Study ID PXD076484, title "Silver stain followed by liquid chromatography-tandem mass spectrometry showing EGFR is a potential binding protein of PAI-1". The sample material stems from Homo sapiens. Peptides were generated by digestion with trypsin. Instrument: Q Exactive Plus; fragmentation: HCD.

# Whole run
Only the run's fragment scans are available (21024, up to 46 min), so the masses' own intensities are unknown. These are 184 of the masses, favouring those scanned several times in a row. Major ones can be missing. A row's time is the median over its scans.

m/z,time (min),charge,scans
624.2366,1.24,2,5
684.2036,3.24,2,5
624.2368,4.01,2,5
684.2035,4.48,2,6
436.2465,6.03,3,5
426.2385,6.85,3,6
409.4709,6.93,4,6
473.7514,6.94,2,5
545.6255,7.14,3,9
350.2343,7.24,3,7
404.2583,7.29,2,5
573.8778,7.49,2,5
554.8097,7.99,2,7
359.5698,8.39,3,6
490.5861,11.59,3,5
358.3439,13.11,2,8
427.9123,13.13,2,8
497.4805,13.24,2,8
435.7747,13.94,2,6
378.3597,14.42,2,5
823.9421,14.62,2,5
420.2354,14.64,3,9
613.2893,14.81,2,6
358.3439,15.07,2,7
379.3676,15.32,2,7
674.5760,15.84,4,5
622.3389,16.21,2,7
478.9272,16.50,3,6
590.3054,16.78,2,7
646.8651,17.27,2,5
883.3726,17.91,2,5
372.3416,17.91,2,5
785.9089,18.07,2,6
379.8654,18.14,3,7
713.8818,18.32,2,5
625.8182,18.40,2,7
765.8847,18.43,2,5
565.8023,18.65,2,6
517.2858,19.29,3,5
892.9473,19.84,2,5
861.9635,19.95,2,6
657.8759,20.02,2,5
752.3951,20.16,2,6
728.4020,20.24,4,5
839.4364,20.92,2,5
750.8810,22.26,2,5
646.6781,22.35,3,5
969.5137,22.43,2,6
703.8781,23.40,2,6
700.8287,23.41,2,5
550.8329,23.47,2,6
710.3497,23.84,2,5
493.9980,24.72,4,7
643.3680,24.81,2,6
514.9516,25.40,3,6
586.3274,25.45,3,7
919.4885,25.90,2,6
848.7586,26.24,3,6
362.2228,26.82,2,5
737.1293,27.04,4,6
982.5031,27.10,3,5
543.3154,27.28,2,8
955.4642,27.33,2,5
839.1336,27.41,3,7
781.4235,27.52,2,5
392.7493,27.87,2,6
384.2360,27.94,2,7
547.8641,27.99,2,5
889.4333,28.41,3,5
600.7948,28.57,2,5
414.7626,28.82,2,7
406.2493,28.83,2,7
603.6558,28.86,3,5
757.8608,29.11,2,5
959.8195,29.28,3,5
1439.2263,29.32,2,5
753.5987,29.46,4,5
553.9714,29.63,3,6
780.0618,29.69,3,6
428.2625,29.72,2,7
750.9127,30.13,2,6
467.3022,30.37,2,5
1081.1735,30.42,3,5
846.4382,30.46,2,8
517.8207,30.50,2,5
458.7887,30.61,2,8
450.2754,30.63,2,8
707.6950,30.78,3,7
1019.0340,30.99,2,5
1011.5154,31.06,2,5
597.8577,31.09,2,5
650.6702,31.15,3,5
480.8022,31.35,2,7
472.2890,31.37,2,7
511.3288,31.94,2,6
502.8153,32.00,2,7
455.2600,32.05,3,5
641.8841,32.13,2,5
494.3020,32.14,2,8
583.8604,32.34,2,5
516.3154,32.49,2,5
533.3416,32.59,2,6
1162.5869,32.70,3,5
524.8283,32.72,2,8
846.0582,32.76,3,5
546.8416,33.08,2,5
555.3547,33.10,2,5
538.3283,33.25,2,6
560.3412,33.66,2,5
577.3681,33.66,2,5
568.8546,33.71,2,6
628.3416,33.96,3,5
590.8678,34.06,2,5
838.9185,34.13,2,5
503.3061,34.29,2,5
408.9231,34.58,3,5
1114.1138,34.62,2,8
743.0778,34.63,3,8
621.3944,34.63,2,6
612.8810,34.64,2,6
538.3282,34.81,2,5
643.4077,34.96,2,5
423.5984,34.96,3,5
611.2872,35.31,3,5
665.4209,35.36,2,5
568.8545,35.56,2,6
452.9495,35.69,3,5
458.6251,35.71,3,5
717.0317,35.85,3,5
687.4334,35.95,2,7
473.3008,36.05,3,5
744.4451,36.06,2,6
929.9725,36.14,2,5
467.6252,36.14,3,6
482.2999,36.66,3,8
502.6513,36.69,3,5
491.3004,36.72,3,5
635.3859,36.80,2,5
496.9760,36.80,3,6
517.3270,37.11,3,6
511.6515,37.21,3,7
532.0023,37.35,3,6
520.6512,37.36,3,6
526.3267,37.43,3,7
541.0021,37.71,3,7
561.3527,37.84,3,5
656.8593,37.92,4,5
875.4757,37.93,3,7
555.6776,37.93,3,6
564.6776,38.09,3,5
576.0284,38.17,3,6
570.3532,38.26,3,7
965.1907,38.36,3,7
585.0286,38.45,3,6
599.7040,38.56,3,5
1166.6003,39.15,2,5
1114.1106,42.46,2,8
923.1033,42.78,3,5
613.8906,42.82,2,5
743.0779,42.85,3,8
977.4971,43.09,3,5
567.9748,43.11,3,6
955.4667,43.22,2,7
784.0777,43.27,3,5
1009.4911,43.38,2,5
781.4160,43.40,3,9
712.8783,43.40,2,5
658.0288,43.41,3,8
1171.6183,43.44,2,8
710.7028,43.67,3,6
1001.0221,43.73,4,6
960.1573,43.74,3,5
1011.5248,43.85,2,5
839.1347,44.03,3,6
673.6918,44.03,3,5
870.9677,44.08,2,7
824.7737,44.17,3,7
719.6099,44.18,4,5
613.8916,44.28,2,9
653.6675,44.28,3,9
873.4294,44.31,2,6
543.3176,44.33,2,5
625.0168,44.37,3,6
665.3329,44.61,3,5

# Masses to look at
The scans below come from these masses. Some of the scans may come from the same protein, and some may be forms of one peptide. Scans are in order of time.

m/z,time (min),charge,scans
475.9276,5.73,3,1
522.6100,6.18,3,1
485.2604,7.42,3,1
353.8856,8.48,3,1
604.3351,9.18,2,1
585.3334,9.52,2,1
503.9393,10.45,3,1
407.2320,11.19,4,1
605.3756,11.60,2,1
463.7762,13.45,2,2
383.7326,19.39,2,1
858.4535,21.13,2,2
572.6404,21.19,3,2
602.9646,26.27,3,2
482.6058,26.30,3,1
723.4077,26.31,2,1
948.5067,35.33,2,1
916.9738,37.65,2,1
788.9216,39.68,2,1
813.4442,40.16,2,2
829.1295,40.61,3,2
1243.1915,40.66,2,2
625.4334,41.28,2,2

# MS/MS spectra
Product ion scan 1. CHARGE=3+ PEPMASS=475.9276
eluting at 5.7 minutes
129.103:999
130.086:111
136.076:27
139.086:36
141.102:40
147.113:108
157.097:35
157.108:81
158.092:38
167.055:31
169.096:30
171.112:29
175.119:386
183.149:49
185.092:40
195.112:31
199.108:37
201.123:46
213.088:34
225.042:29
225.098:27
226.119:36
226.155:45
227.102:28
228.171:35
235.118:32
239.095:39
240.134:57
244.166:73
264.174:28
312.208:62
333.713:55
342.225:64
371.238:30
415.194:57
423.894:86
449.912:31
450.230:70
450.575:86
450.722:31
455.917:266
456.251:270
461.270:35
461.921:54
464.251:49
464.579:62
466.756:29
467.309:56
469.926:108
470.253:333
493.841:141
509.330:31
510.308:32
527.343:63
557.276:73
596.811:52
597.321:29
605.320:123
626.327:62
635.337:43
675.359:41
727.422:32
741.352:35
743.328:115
Match: REEVNDRPVRR, probability 98%
Fragment assignments: y1 175.119, parent-NH3+++ 470.253, b6 743.328, parent-H2O+++ 469.926, y10+++ 423.894, y1-H2O 157.108, y5++ 342.225, y4 527.343, b10++ 626.327, b3 415.194, y5-NH3++ 333.713, y10++ 635.337, y1-NH3 158.092, y4-H2O 509.330, y4++ 264.174

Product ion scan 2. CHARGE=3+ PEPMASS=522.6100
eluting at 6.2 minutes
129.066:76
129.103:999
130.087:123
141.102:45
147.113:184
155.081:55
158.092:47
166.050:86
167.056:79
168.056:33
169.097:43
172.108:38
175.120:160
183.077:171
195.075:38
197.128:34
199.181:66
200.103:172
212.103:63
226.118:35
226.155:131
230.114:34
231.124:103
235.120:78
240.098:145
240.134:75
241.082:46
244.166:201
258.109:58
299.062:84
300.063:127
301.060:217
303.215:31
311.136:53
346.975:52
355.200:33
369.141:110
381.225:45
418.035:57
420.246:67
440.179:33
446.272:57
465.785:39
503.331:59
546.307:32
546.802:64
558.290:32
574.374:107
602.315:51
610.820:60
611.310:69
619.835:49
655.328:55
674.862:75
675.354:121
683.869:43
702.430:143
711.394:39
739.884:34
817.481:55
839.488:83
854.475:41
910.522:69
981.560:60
Match: AQQEQAAHQASLRK, probability 99%
Fragment assignments: y1-H2O 129.103, y1 147.113, b2 200.103, b2-NH3 183.077, y6 702.430, y1-NH3 130.087, y12-NH3++ 675.354, y5 574.374, y7 839.488, y12-H2O++ 674.862, y8 910.522, y7++ 420.246, y10-NH3++ 546.802, y9 981.560, y4 503.331, b3-NH3 311.136, y11++ 619.835, y12++ 683.869, a2 172.108, b4-NH3 440.179, y10-H2O++ 546.307, y2 303.215

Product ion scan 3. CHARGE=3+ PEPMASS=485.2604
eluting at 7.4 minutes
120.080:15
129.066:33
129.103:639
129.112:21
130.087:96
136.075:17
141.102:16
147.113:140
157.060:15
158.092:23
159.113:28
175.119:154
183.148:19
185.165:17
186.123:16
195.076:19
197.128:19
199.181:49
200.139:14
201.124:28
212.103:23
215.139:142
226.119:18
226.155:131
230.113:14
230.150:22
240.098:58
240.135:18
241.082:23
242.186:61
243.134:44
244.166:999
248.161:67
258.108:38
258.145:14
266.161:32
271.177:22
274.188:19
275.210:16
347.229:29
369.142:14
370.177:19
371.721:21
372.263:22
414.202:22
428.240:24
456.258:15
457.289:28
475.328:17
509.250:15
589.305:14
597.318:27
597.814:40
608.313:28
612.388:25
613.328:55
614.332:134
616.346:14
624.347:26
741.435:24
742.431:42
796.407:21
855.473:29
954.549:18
Match: LEQEVNEHKVTK, probability 99%
Fragment assignments: y1-H2O 129.103, a2 215.139, y1 147.113, y1-NH3 130.087, y2 248.161, b2 243.134, y10-NH3++ 597.814, y7 855.473, y3 347.229, y10-H2O++ 597.318, y5 612.388, y6 741.435, y7++ 428.240, y2-H2O 230.150, y8 954.549, y4 475.328

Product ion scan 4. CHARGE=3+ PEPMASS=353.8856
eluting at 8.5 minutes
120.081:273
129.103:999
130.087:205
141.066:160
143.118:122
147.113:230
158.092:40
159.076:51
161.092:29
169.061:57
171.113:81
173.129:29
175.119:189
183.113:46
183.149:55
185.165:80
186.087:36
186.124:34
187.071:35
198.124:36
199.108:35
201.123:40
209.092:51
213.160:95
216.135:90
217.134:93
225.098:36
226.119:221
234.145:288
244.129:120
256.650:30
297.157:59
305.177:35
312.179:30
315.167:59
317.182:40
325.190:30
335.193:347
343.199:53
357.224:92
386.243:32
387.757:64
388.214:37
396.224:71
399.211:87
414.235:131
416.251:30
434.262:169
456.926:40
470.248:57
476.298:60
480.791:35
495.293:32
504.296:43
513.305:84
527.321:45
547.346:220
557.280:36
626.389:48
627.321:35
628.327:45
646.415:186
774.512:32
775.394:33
Match: VADKVIVTSK, probability 99%
Fragment assignments: y1-H2O 129.103, y3 335.193, y2 234.145, y1 147.113, y5 547.346, y1-NH3 130.087, y6 646.415, y4 434.262, b4 414.235, a2 143.118, internal-DK 244.129, internal-VI 213.160, y2-H2O 216.135, b5 513.305, b2 171.113, internal-VI-CO 185.165, b4-H2O 396.224, y7++ 387.757, internal-ADK 315.167, internal-DKV 343.199, internal-AD-CO 159.076, b6 626.389, internal-VT-H2O 183.113, internal-VT 201.123, y3-H2O 317.182, y9++ 480.791, internal-AD 187.071, b4-NH3++ 199.108, b5-H2O 495.293, a4 386.243, y7 774.512, y4-H2O 416.251, internal-VT-CO 173.129

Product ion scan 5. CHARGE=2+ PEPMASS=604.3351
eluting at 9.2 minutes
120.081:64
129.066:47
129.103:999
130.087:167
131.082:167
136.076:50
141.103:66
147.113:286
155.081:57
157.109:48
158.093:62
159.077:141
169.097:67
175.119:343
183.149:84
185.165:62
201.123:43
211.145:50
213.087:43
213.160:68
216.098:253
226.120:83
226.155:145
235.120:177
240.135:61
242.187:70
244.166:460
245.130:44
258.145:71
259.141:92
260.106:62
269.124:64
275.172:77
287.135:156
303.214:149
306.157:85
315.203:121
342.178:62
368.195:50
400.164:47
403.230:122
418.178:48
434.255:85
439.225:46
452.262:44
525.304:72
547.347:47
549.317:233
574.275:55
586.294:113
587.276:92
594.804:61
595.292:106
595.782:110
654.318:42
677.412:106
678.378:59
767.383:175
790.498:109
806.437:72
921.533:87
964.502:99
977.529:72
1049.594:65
Match: SAGAMLKPHAPK, probability 99%
Fragment assignments: y1-H2O 129.103, y2 244.166, y1 147.113, b3 216.098, y5 549.317, y1-NH3 130.087, a2 131.082, b4 287.135, y2-H2O 226.155, b2 159.077, y3 315.203, y7 790.498, y6 677.412, b10 964.502, a4 259.141, y8 921.533, internal-PHA 306.157, y4-H2O 434.255, y10++ 525.304, y10 1049.594, b4-H2O 269.124, internal-GAM 260.106, b5 418.178, b5-H2O 400.164, y4 452.262

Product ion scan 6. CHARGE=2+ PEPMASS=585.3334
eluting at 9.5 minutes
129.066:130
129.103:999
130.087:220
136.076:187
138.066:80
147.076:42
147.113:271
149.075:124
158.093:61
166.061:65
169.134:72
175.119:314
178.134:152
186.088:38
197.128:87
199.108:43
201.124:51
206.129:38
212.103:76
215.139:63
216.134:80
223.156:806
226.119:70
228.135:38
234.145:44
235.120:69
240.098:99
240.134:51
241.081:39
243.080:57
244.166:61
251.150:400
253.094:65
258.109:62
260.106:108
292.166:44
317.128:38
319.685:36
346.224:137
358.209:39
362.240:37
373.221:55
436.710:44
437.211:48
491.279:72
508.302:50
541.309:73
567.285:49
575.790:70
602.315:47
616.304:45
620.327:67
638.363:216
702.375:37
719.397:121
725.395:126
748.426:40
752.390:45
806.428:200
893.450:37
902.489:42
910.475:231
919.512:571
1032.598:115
Match: HIISPNPHVR, probability 99%
Fragment assignments: a2 223.156, y8 919.512, b2 251.150, y1 175.119, y7 806.428, b3-H2O 346.224, y6 719.397, y9 1032.598, y4-NH3 491.279, y1-NH3 158.093, y4 508.302, y8-NH3 902.489, y6-NH3 702.375
Likely co-fragmented peptide: MQGQSPPAPTR (2+), giving b2 260.106, b3 317.128, y3 373.221, y5 541.309, y6 638.363, y7 725.395, y9 910.475

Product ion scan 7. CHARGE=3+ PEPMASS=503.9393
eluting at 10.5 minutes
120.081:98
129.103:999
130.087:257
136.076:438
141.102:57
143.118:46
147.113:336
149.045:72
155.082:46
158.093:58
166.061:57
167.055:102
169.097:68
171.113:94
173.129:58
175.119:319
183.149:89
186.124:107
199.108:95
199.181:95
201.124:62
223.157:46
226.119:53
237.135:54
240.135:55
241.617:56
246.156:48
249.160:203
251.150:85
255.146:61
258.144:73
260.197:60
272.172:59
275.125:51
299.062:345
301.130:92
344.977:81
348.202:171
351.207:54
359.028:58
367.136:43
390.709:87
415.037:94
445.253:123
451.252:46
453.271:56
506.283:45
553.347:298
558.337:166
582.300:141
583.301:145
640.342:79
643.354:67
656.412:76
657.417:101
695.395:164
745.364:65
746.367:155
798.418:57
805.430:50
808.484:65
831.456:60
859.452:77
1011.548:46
Match: YIYHKHDPALPR, probability 90%
Fragment assignments: imm Y 136.076, y1 175.119, y5 553.347, a2 249.160, y2-NH3 255.146, y2 272.172, y1-NH3 158.093, y7 805.430

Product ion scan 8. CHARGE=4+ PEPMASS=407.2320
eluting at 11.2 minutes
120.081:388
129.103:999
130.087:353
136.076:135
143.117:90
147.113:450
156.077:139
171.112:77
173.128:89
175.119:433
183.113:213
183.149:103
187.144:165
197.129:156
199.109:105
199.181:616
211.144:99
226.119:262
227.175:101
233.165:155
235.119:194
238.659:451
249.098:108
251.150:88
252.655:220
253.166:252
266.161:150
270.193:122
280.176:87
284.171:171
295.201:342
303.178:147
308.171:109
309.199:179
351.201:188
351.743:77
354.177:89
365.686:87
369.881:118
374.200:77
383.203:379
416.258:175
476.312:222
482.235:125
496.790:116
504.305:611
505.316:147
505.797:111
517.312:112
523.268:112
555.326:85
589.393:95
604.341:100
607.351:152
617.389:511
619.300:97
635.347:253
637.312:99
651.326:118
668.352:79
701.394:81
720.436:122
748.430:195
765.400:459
Match: LILRPHMPQQQHK, probability 90%
Fragment assignments: y1-H2O 129.103, a2 199.181, internal-LRPH 504.305, y6 765.400, y1 147.113, y6++ 383.203, y1-NH3 130.087, y2 284.171, y2-H2O 266.161, internal-PQQQ 482.235, y5-NH3 651.326, y4-NH3 523.268, b2 227.175, internal-PQQ 354.177, y5 668.352

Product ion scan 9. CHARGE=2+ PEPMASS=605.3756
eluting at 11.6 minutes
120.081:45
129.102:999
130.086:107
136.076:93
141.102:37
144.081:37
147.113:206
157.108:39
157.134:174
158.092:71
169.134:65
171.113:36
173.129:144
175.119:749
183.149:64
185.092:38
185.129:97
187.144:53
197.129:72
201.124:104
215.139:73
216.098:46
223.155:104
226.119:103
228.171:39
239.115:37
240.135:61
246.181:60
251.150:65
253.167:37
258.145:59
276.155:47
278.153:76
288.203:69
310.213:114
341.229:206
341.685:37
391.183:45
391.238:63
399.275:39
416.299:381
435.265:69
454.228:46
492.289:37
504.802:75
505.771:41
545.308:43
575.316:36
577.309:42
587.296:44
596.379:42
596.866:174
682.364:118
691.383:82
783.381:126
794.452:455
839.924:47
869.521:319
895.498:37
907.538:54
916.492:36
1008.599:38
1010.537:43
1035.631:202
Match: AIRPQIDLKR, probability 95%
Fragment assignments: y1 175.119, b7 794.452, y3 416.299, y7 869.521, b3 341.229, b9 1035.631, a2 157.134, parent-NH3++ 596.866, internal-PQ 226.119, b2 185.129, y8-NH3++ 504.802, y1-NH3 158.092, y7++ 435.265, b8 907.538, internal-PQID 454.228, y1-H2O 157.108, y3-NH3 399.275, y8-NH3 1008.599

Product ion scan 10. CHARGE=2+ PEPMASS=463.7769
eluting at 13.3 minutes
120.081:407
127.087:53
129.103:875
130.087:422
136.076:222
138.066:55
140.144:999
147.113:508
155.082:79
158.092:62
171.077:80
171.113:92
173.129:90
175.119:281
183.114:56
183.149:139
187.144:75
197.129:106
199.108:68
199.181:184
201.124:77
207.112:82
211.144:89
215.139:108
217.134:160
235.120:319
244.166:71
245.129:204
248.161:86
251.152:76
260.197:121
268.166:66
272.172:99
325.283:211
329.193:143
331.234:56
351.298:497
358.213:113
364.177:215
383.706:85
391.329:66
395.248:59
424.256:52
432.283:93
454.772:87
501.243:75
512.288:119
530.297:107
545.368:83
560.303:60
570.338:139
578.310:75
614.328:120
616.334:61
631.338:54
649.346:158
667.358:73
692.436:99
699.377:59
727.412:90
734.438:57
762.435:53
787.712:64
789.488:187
Match: HPFLTALK, probability 99%
Fragment assignments: y1-H2O 129.103, y1 147.113, y1-NH3 130.087, imm F 120.081, b2 235.120, b3-H2O 364.177, y7 789.488, b6-H2O 649.346, y2 260.197, internal-PFL 358.213, internal-PFLTA 530.297, y6 692.436, y4 432.283, parent-H2O++ 454.772, y5 545.368, b5-H2O 578.310, b6 667.358, y7++ 395.248, y3 331.234, b7-H2O 762.435

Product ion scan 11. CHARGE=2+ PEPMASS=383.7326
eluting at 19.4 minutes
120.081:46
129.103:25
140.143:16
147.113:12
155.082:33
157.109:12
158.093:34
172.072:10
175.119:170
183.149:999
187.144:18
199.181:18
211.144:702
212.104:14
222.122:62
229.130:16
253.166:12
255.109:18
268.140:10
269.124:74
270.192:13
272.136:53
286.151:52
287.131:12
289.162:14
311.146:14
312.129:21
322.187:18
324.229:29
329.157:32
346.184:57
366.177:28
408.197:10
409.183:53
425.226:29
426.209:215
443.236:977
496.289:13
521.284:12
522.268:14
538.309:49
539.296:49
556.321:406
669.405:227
Match: PLLPGNR, probability 99%
Fragment assignments: a2 183.149, y4 443.236, b2 211.144, y5 556.321, y6 669.405, y4-NH3 426.209, y1 175.119, internal-PGN 269.124, y4++ 222.122, y3 346.184, y2-NH3 272.136, y5-NH3 539.296, y1-NH3 158.093, internal-PG 155.082, y3-NH3 329.157, b3 324.229, y4-H2O 425.226, y2 289.162, y1-H2O 157.109, internal-GN 172.072

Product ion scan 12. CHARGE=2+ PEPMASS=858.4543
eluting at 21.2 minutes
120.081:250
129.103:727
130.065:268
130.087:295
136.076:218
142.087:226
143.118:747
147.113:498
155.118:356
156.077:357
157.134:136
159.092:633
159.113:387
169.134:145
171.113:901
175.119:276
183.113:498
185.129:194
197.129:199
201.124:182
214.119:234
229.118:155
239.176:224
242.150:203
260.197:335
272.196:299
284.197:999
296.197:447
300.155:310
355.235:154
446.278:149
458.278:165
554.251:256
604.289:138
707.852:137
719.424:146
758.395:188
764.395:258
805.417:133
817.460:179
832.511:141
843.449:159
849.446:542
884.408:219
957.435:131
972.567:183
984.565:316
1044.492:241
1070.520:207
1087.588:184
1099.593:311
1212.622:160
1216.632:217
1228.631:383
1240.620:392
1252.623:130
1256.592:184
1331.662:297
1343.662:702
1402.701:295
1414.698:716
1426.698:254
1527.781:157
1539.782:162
Match: AGLLHNILPSQSTDLH, probability 30%; alternatively something unlisted, probability 70%
Fragment assignments: y12-H2O 1343.662, parent-H2O++ 849.446, y1 156.077, y5-H2O 554.251, y8 884.408, b3 242.150, b4 355.235, b7 719.424, b8 832.511

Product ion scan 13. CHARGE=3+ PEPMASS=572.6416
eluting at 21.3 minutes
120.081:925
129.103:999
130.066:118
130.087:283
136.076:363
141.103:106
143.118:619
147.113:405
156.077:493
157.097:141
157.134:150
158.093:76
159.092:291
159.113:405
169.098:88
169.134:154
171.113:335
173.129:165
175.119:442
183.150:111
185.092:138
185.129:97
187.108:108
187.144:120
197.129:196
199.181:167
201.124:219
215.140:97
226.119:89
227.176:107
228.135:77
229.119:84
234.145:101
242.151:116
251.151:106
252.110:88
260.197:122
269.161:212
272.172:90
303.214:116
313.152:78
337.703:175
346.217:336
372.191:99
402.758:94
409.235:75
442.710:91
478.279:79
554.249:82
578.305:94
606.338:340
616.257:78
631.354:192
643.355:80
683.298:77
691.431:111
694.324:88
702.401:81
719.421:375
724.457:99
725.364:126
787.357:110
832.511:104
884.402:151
Match: AGLLHNILPSQSTDLH, probability 90%
Fragment assignments: y1 156.077, b7 719.421, b6 606.338, y2 269.161, b3 242.151, a7 691.431, y7 787.357, y2-H2O 251.151, b8 832.511, y8++ 442.710, b7-NH3 702.401, y6-NH3 683.298

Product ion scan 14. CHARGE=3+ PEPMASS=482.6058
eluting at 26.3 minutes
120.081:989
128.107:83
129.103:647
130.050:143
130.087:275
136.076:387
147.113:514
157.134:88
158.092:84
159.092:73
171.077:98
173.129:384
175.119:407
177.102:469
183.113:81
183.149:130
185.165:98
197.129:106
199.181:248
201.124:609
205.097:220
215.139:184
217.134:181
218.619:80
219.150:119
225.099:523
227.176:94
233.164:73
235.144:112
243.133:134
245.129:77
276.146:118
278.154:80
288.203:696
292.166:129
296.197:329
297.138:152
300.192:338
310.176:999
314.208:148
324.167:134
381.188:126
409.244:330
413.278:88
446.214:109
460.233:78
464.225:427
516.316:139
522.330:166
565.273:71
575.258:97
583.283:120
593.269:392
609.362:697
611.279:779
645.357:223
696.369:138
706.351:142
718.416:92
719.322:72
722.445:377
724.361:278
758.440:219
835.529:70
Match: HSVGTELLSLVYK, probability 99%
Fragment assignments: y2 310.176, b6 611.279, y5 609.362, y1-H2O 129.103, internal-LS 201.124, b2 225.099, y1 147.113, b5-H2O 464.225, b6-H2O 593.269, imm Y 136.076, internal-LS-CO 173.129, y6 722.445, internal-SLV 300.192, y3 409.244, internal-LLS-H2O 296.197, b7 724.361, y1-NH3 130.087, internal-LL-CO 199.181, internal-EL-CO 215.139, y4 522.330, b6-H2O++ 297.138, internal-LLS 314.208, b7-H2O 706.351, a7 696.369, b3 324.167, internal-EL 243.133, y2-H2O 292.166, b4 381.188, a6 583.283, internal-LL 227.176, internal-LSLV 413.278, internal-LS-H2O 183.113, y7 835.529

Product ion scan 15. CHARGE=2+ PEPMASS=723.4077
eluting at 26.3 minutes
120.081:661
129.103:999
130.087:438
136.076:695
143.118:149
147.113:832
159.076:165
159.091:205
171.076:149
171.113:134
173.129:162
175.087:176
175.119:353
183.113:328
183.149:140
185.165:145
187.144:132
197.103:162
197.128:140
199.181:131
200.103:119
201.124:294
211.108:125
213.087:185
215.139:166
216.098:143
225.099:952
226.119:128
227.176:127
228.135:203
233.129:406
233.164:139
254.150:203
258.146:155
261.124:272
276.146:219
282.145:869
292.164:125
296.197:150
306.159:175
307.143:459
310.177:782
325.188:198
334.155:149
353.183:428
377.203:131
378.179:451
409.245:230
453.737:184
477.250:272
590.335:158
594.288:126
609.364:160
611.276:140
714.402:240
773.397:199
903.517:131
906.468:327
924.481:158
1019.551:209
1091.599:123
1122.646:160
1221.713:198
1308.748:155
Same neutral mass as scan 14, in a different charge state and at about the same time. Shared peaks include scan 14's b2, b6, y1, y2, y3 and y5.
Match: HSVGTELLSLVYK, probability 99%
Fragment assignments: y1-H2O 129.103, b2 225.099, y1 147.113, y2 310.177, imm Y 136.076, y1-NH3 130.087, b9-H2O 906.468, parent-H2O++ 714.402, y3 409.245, b10-H2O 1019.551, y11 1221.713, b9-H2O++ 453.737, b3-H2O 306.159, a2 197.103, y5 609.364, y10 1122.646, b9 924.481, y12 1308.748, internal-VGT 258.146, b6 611.276, y2-H2O 292.164

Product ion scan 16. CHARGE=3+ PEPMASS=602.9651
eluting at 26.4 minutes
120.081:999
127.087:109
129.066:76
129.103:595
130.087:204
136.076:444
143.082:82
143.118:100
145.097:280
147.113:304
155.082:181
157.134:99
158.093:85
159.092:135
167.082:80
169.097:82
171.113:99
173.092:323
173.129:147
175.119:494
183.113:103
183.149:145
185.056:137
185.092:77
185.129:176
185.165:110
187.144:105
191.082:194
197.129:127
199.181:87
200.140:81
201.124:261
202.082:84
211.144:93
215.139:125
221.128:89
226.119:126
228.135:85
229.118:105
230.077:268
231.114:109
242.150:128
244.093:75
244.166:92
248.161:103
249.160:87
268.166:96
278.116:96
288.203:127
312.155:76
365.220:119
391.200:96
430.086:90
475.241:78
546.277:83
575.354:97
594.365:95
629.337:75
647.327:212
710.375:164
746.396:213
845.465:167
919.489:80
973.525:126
Match: DNFQDTLQVVTAHYR, probability 99%
Fragment assignments: imm F 120.081, y1 175.119, imm Y 136.076, b2 230.077, y6 746.396, y5 647.327, y7 845.465, y8 973.525, y1-NH3 158.093, a2 202.082, y4 546.277, y3 475.241

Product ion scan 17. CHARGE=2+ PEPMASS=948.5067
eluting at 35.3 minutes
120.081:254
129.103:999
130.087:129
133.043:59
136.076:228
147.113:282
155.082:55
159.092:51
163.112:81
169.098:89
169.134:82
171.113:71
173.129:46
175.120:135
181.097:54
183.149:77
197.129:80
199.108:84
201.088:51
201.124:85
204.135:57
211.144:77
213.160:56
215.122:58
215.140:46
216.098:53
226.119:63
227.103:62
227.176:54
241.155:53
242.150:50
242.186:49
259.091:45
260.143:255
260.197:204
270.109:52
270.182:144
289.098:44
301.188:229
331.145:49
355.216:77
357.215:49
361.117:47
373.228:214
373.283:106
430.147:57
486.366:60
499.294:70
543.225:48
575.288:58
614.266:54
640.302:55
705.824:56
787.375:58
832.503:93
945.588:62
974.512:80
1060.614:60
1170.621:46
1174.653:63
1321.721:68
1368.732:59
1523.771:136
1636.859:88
Match: MKLSDFNDITNMLLLK, probability 99%
Fragment assignments: y1-H2O 129.103, y1 147.113, b2 260.143, imm F 120.081, b3 373.228, y2 260.197, y13 1523.771, y1-NH3 130.087, y3 373.283, y7 832.503, y14 1636.859, b3-H2O 355.216, y11 1321.721, y10 1174.653, y8 945.588, y4 486.366, y9 1060.614, b5 575.288, b12++ 705.824, b11++ 640.302, y2-H2O 242.186

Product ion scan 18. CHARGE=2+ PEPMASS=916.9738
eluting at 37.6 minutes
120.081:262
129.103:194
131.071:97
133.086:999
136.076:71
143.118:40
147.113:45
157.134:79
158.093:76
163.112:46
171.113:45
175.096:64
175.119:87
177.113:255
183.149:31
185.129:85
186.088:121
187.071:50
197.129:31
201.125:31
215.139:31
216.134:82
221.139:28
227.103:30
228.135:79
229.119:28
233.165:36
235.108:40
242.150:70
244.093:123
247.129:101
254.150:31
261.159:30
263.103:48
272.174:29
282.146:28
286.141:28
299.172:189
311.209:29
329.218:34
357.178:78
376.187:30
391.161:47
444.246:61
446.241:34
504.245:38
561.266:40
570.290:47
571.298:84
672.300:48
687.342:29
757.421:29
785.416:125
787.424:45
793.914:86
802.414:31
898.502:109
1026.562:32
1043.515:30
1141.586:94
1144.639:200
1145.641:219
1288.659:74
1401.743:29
Match: SKLDQGGVIQDFINALD, probability 99%
Fragment assignments: imm F 120.081, internal-INA 299.172, b8 785.416, b9 898.502, y2 247.129, b11 1141.586, b15++ 793.914, b11++ 571.298, b2 216.134, internal-LDQ 357.178, b12 1288.659, b4 444.246, internal-QDF 391.161, internal-IQDF 504.245, b3 329.218, internal-FINA 446.241, b10 1026.562, internal-DFI 376.187, a8 757.421, b13 1401.743, b3-H2O 311.209, y2-H2O 229.119

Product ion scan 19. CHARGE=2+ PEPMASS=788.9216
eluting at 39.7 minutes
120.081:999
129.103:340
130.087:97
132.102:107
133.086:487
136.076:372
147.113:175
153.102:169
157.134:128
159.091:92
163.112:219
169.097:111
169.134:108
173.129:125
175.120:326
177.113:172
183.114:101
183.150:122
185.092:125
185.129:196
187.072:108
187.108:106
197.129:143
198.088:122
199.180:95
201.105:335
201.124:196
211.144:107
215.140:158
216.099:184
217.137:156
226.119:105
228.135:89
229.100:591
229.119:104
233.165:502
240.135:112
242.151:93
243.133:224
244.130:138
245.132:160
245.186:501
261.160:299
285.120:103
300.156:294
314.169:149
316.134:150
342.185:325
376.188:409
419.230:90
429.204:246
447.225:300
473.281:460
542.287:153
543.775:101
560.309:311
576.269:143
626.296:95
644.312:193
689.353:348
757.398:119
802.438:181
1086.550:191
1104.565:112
Match: FLDALELSQSPMLL, probability 99%
Fragment assignments: imm F 120.081, a2 233.165, y2 245.186, y4 473.281, b3 376.188, b6 689.353, internal-PML 342.185, b5 560.309, b4 447.225, b2 261.160, internal-LDA 300.156, b10-H2O 1086.550, b7 802.438, internal-SPM 316.134, y7-H2O 757.398, b10 1104.565, y1 132.102, a4 419.230

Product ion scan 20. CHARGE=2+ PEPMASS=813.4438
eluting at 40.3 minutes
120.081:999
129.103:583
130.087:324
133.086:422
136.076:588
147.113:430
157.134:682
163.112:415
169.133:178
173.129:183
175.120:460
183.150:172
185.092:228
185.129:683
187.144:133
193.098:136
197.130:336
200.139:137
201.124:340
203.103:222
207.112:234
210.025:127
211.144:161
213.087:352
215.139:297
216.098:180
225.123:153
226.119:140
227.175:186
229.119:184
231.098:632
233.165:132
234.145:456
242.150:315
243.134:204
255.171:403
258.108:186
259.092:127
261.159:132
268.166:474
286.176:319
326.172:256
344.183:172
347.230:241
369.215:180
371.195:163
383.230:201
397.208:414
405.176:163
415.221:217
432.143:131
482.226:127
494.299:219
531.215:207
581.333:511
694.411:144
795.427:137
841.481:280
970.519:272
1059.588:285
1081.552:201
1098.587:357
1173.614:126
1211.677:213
Match: ALTEIQEFISFISK, probability 99%
Fragment assignments: imm F 120.081, b2 185.129, a2 157.134, internal-TE 231.098, y1-H2O 129.103, y5 581.333, b3-H2O 268.166, y2 234.145, y1 147.113, b4-H2O 397.208, y9 1098.587, internal-TE-H2O 213.087, internal-IS 201.124, internal-LT-H2O 197.130, y1-NH3 130.087, b3 286.176, internal-IQ 242.150, internal-LT 215.139, y7 841.481, y8 970.519, internal-LTE-H2O 326.172, y3 347.230, internal-TE-CO 203.103, y4 494.299, b4 415.221, y10 1211.677, internal-EI 243.134, y9-NH3 1081.552, internal-QE 258.108, internal-IS-CO 173.129, internal-LTE 344.183, internal-QEF 405.176, internal-EIQ 371.195, internal-EI-H2O 225.123, y6 694.411, internal-LT-CO 187.144, internal-FI-CO 233.165, internal-FI 261.159

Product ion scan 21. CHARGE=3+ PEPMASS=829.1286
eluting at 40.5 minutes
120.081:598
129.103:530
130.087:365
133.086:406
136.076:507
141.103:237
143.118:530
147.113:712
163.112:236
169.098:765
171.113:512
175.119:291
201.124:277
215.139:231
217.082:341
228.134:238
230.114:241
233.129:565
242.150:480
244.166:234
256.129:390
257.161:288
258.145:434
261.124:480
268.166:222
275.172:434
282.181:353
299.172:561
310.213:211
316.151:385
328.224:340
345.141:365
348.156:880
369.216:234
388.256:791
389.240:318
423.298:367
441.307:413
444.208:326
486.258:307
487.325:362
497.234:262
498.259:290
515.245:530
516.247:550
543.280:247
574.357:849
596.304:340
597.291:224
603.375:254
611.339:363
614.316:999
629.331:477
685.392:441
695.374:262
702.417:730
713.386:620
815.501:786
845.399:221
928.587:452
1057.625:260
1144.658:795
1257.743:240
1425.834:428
Match: AVQTDVVPYSPAISELIQSVLQK, probability 99%
Fragment assignments: b6 614.316, internal-PYS 348.156, y5 574.357, y10 1144.658, y3 388.256, y7 815.501, internal-PA 169.098, y6 702.417, y1 147.113, b7 713.386, internal-PY-CO 233.129, b3 299.172, internal-PYSPA 516.247, a2 143.118, y1-H2O 129.103, b5 515.245, b2 171.113, imm Y 136.076, internal-PY 261.124, internal-IQ 242.150, internal-PYSPAI 629.331, y8 928.587, y6-NH3 685.392, y2-NH3 258.145, y2 275.172, y13 1425.834, internal-SPA 256.129, internal-TDV 316.151, internal-QTD 345.141, y1-NH3 130.087, internal-PAISEL 611.339, y4 487.325, internal-PAI 282.181, internal-TD 217.082, b6-H2O 596.304, internal-VQTD 444.208, internal-PAISE 498.259, y2-H2O 257.161, internal-IS 201.124, b7-H2O 695.374, b5-H2O 497.234, y9 1057.625, internal-QT 230.114, y11 1257.743, internal-VQ 228.134, internal-PA-CO 141.103, y4++ 244.166, internal-SPAI 369.216, b6-NH3 597.291

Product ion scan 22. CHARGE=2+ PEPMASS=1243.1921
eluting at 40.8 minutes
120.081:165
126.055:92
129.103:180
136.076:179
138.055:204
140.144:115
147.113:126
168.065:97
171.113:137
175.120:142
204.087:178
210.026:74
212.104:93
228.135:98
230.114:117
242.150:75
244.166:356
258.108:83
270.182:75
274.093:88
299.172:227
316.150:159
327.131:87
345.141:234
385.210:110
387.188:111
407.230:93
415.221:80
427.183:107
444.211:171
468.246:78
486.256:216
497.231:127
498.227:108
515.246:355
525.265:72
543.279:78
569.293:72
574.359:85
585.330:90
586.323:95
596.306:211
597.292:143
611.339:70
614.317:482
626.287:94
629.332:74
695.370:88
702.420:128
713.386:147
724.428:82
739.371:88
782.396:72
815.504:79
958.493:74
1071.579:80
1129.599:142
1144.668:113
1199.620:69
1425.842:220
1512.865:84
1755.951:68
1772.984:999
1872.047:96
The same neutral mass as scan 21, in a different charge state and at about the same time. Recurring here: that scan's b6, b7, y1, y5, y6, y7, y10 and y13.
Match: AVQTDVVPYSPAISELIQSVLQK, probability 90%
Fragment assignments: y16 1772.984, b6 614.317, b5 515.246, internal-QTD 345.141, b3 299.172, y13 1425.842, b6-H2O 596.306, y1-H2O 129.103, imm Y 136.076, internal-VQTD 444.211, internal-TDV 316.150, b7 713.386, b6-NH3 597.292, b2 171.113, y6 702.420, b5-H2O 497.231, y1 147.113, internal-QT 230.114, y10 1144.668, b5-NH3 498.227, internal-VQ 228.135, y17 1872.047, a6 586.323, internal-QT-H2O 212.104, b7-H2O 695.370, internal-QTD-H2O 327.131, y5 574.359, y14 1512.865, internal-TDVV 415.221, y7 815.504, internal-IQ 242.150, internal-PYSPAI 629.332, internal-PAISEL 611.339, y16-NH3 1755.951

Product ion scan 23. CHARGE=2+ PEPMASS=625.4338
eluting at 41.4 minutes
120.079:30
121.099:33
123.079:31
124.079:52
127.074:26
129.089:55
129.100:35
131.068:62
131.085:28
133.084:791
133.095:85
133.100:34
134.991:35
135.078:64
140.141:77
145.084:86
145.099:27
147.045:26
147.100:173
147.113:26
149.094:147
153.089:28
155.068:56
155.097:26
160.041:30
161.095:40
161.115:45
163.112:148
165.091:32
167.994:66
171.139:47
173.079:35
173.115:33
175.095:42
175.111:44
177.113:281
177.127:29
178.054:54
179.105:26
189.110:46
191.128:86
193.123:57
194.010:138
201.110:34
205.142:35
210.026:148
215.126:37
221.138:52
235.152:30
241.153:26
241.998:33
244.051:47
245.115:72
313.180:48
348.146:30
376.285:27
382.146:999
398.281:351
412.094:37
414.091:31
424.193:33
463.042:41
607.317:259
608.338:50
Match: unassigned

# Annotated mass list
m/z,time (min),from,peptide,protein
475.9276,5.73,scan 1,REEVNDRPVRR,PRRC2C
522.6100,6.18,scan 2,AQQEQAAHQASLRK,TACC2
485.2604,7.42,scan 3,LEQEVNEHKVTK,ROCK1
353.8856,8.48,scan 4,VADKVIVTSK,HSP90B1
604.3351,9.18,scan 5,SAGAMLKPHAPK,ECPAS
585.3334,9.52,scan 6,HIISPNPHVR,ECPAS
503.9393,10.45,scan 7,YIYHKHDPALPR,NUP188
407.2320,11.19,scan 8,LILRPHMPQQQHK,SYBU
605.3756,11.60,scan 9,AIRPQIDLKR,PRKDC
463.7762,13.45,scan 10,HPFLTALK,AKT2 (or a close relative)
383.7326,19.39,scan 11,PLLPGNR,PRKDC
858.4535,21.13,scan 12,AGLLHNILPSQSTDLH (only a guess),"PRKDC, if the peptide is right"
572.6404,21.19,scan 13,AGLLHNILPSQSTDLH,PRKDC
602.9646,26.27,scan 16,DNFQDTLQVVTAHYR,ECE1
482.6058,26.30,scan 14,HSVGTELLSLVYK,PRKDC
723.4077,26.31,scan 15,HSVGTELLSLVYK,PRKDC
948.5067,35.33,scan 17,MKLSDFNDITNMLLLK,PRKDC
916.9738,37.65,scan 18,SKLDQGGVIQDFINALD,PRKDC
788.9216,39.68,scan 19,FLDALELSQSPMLL,PRKDC
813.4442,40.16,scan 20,ALTEIQEFISFISK,PRKDC
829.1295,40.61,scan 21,AVQTDVVPYSPAISELIQSVLQK,SYBU
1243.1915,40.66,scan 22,AVQTDVVPYSPAISELIQSVLQK,SYBU
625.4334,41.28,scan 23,unlabelled,-

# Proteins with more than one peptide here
- Scans 5 and 6: 2 peptides of Proteasome adapter and scaffold protein ECM29 (ECPAS, Q5VYK3). These scans cover residues 950-959 and 1284-1295 of its 1845 residues.
- Scans 8, 21 and 22: 2 peptides of Syntabulin (SYBU, Q9NX95). These scans cover residues 28-40 and 487-509 of its 663 residues.
- Scans 9, 11, 13, 14, 15, 17, 18, 19 and 20: 8 peptides of DNA-dependent protein kinase catalytic subunit (PRKDC, P78527). These scans cover residues 255-264, 1196-1202, 1461-1489, 1746-1759, 3134-3147, 3560-3576 and 3654-3669 of its 4128 residues. Scan 12 may belong here too.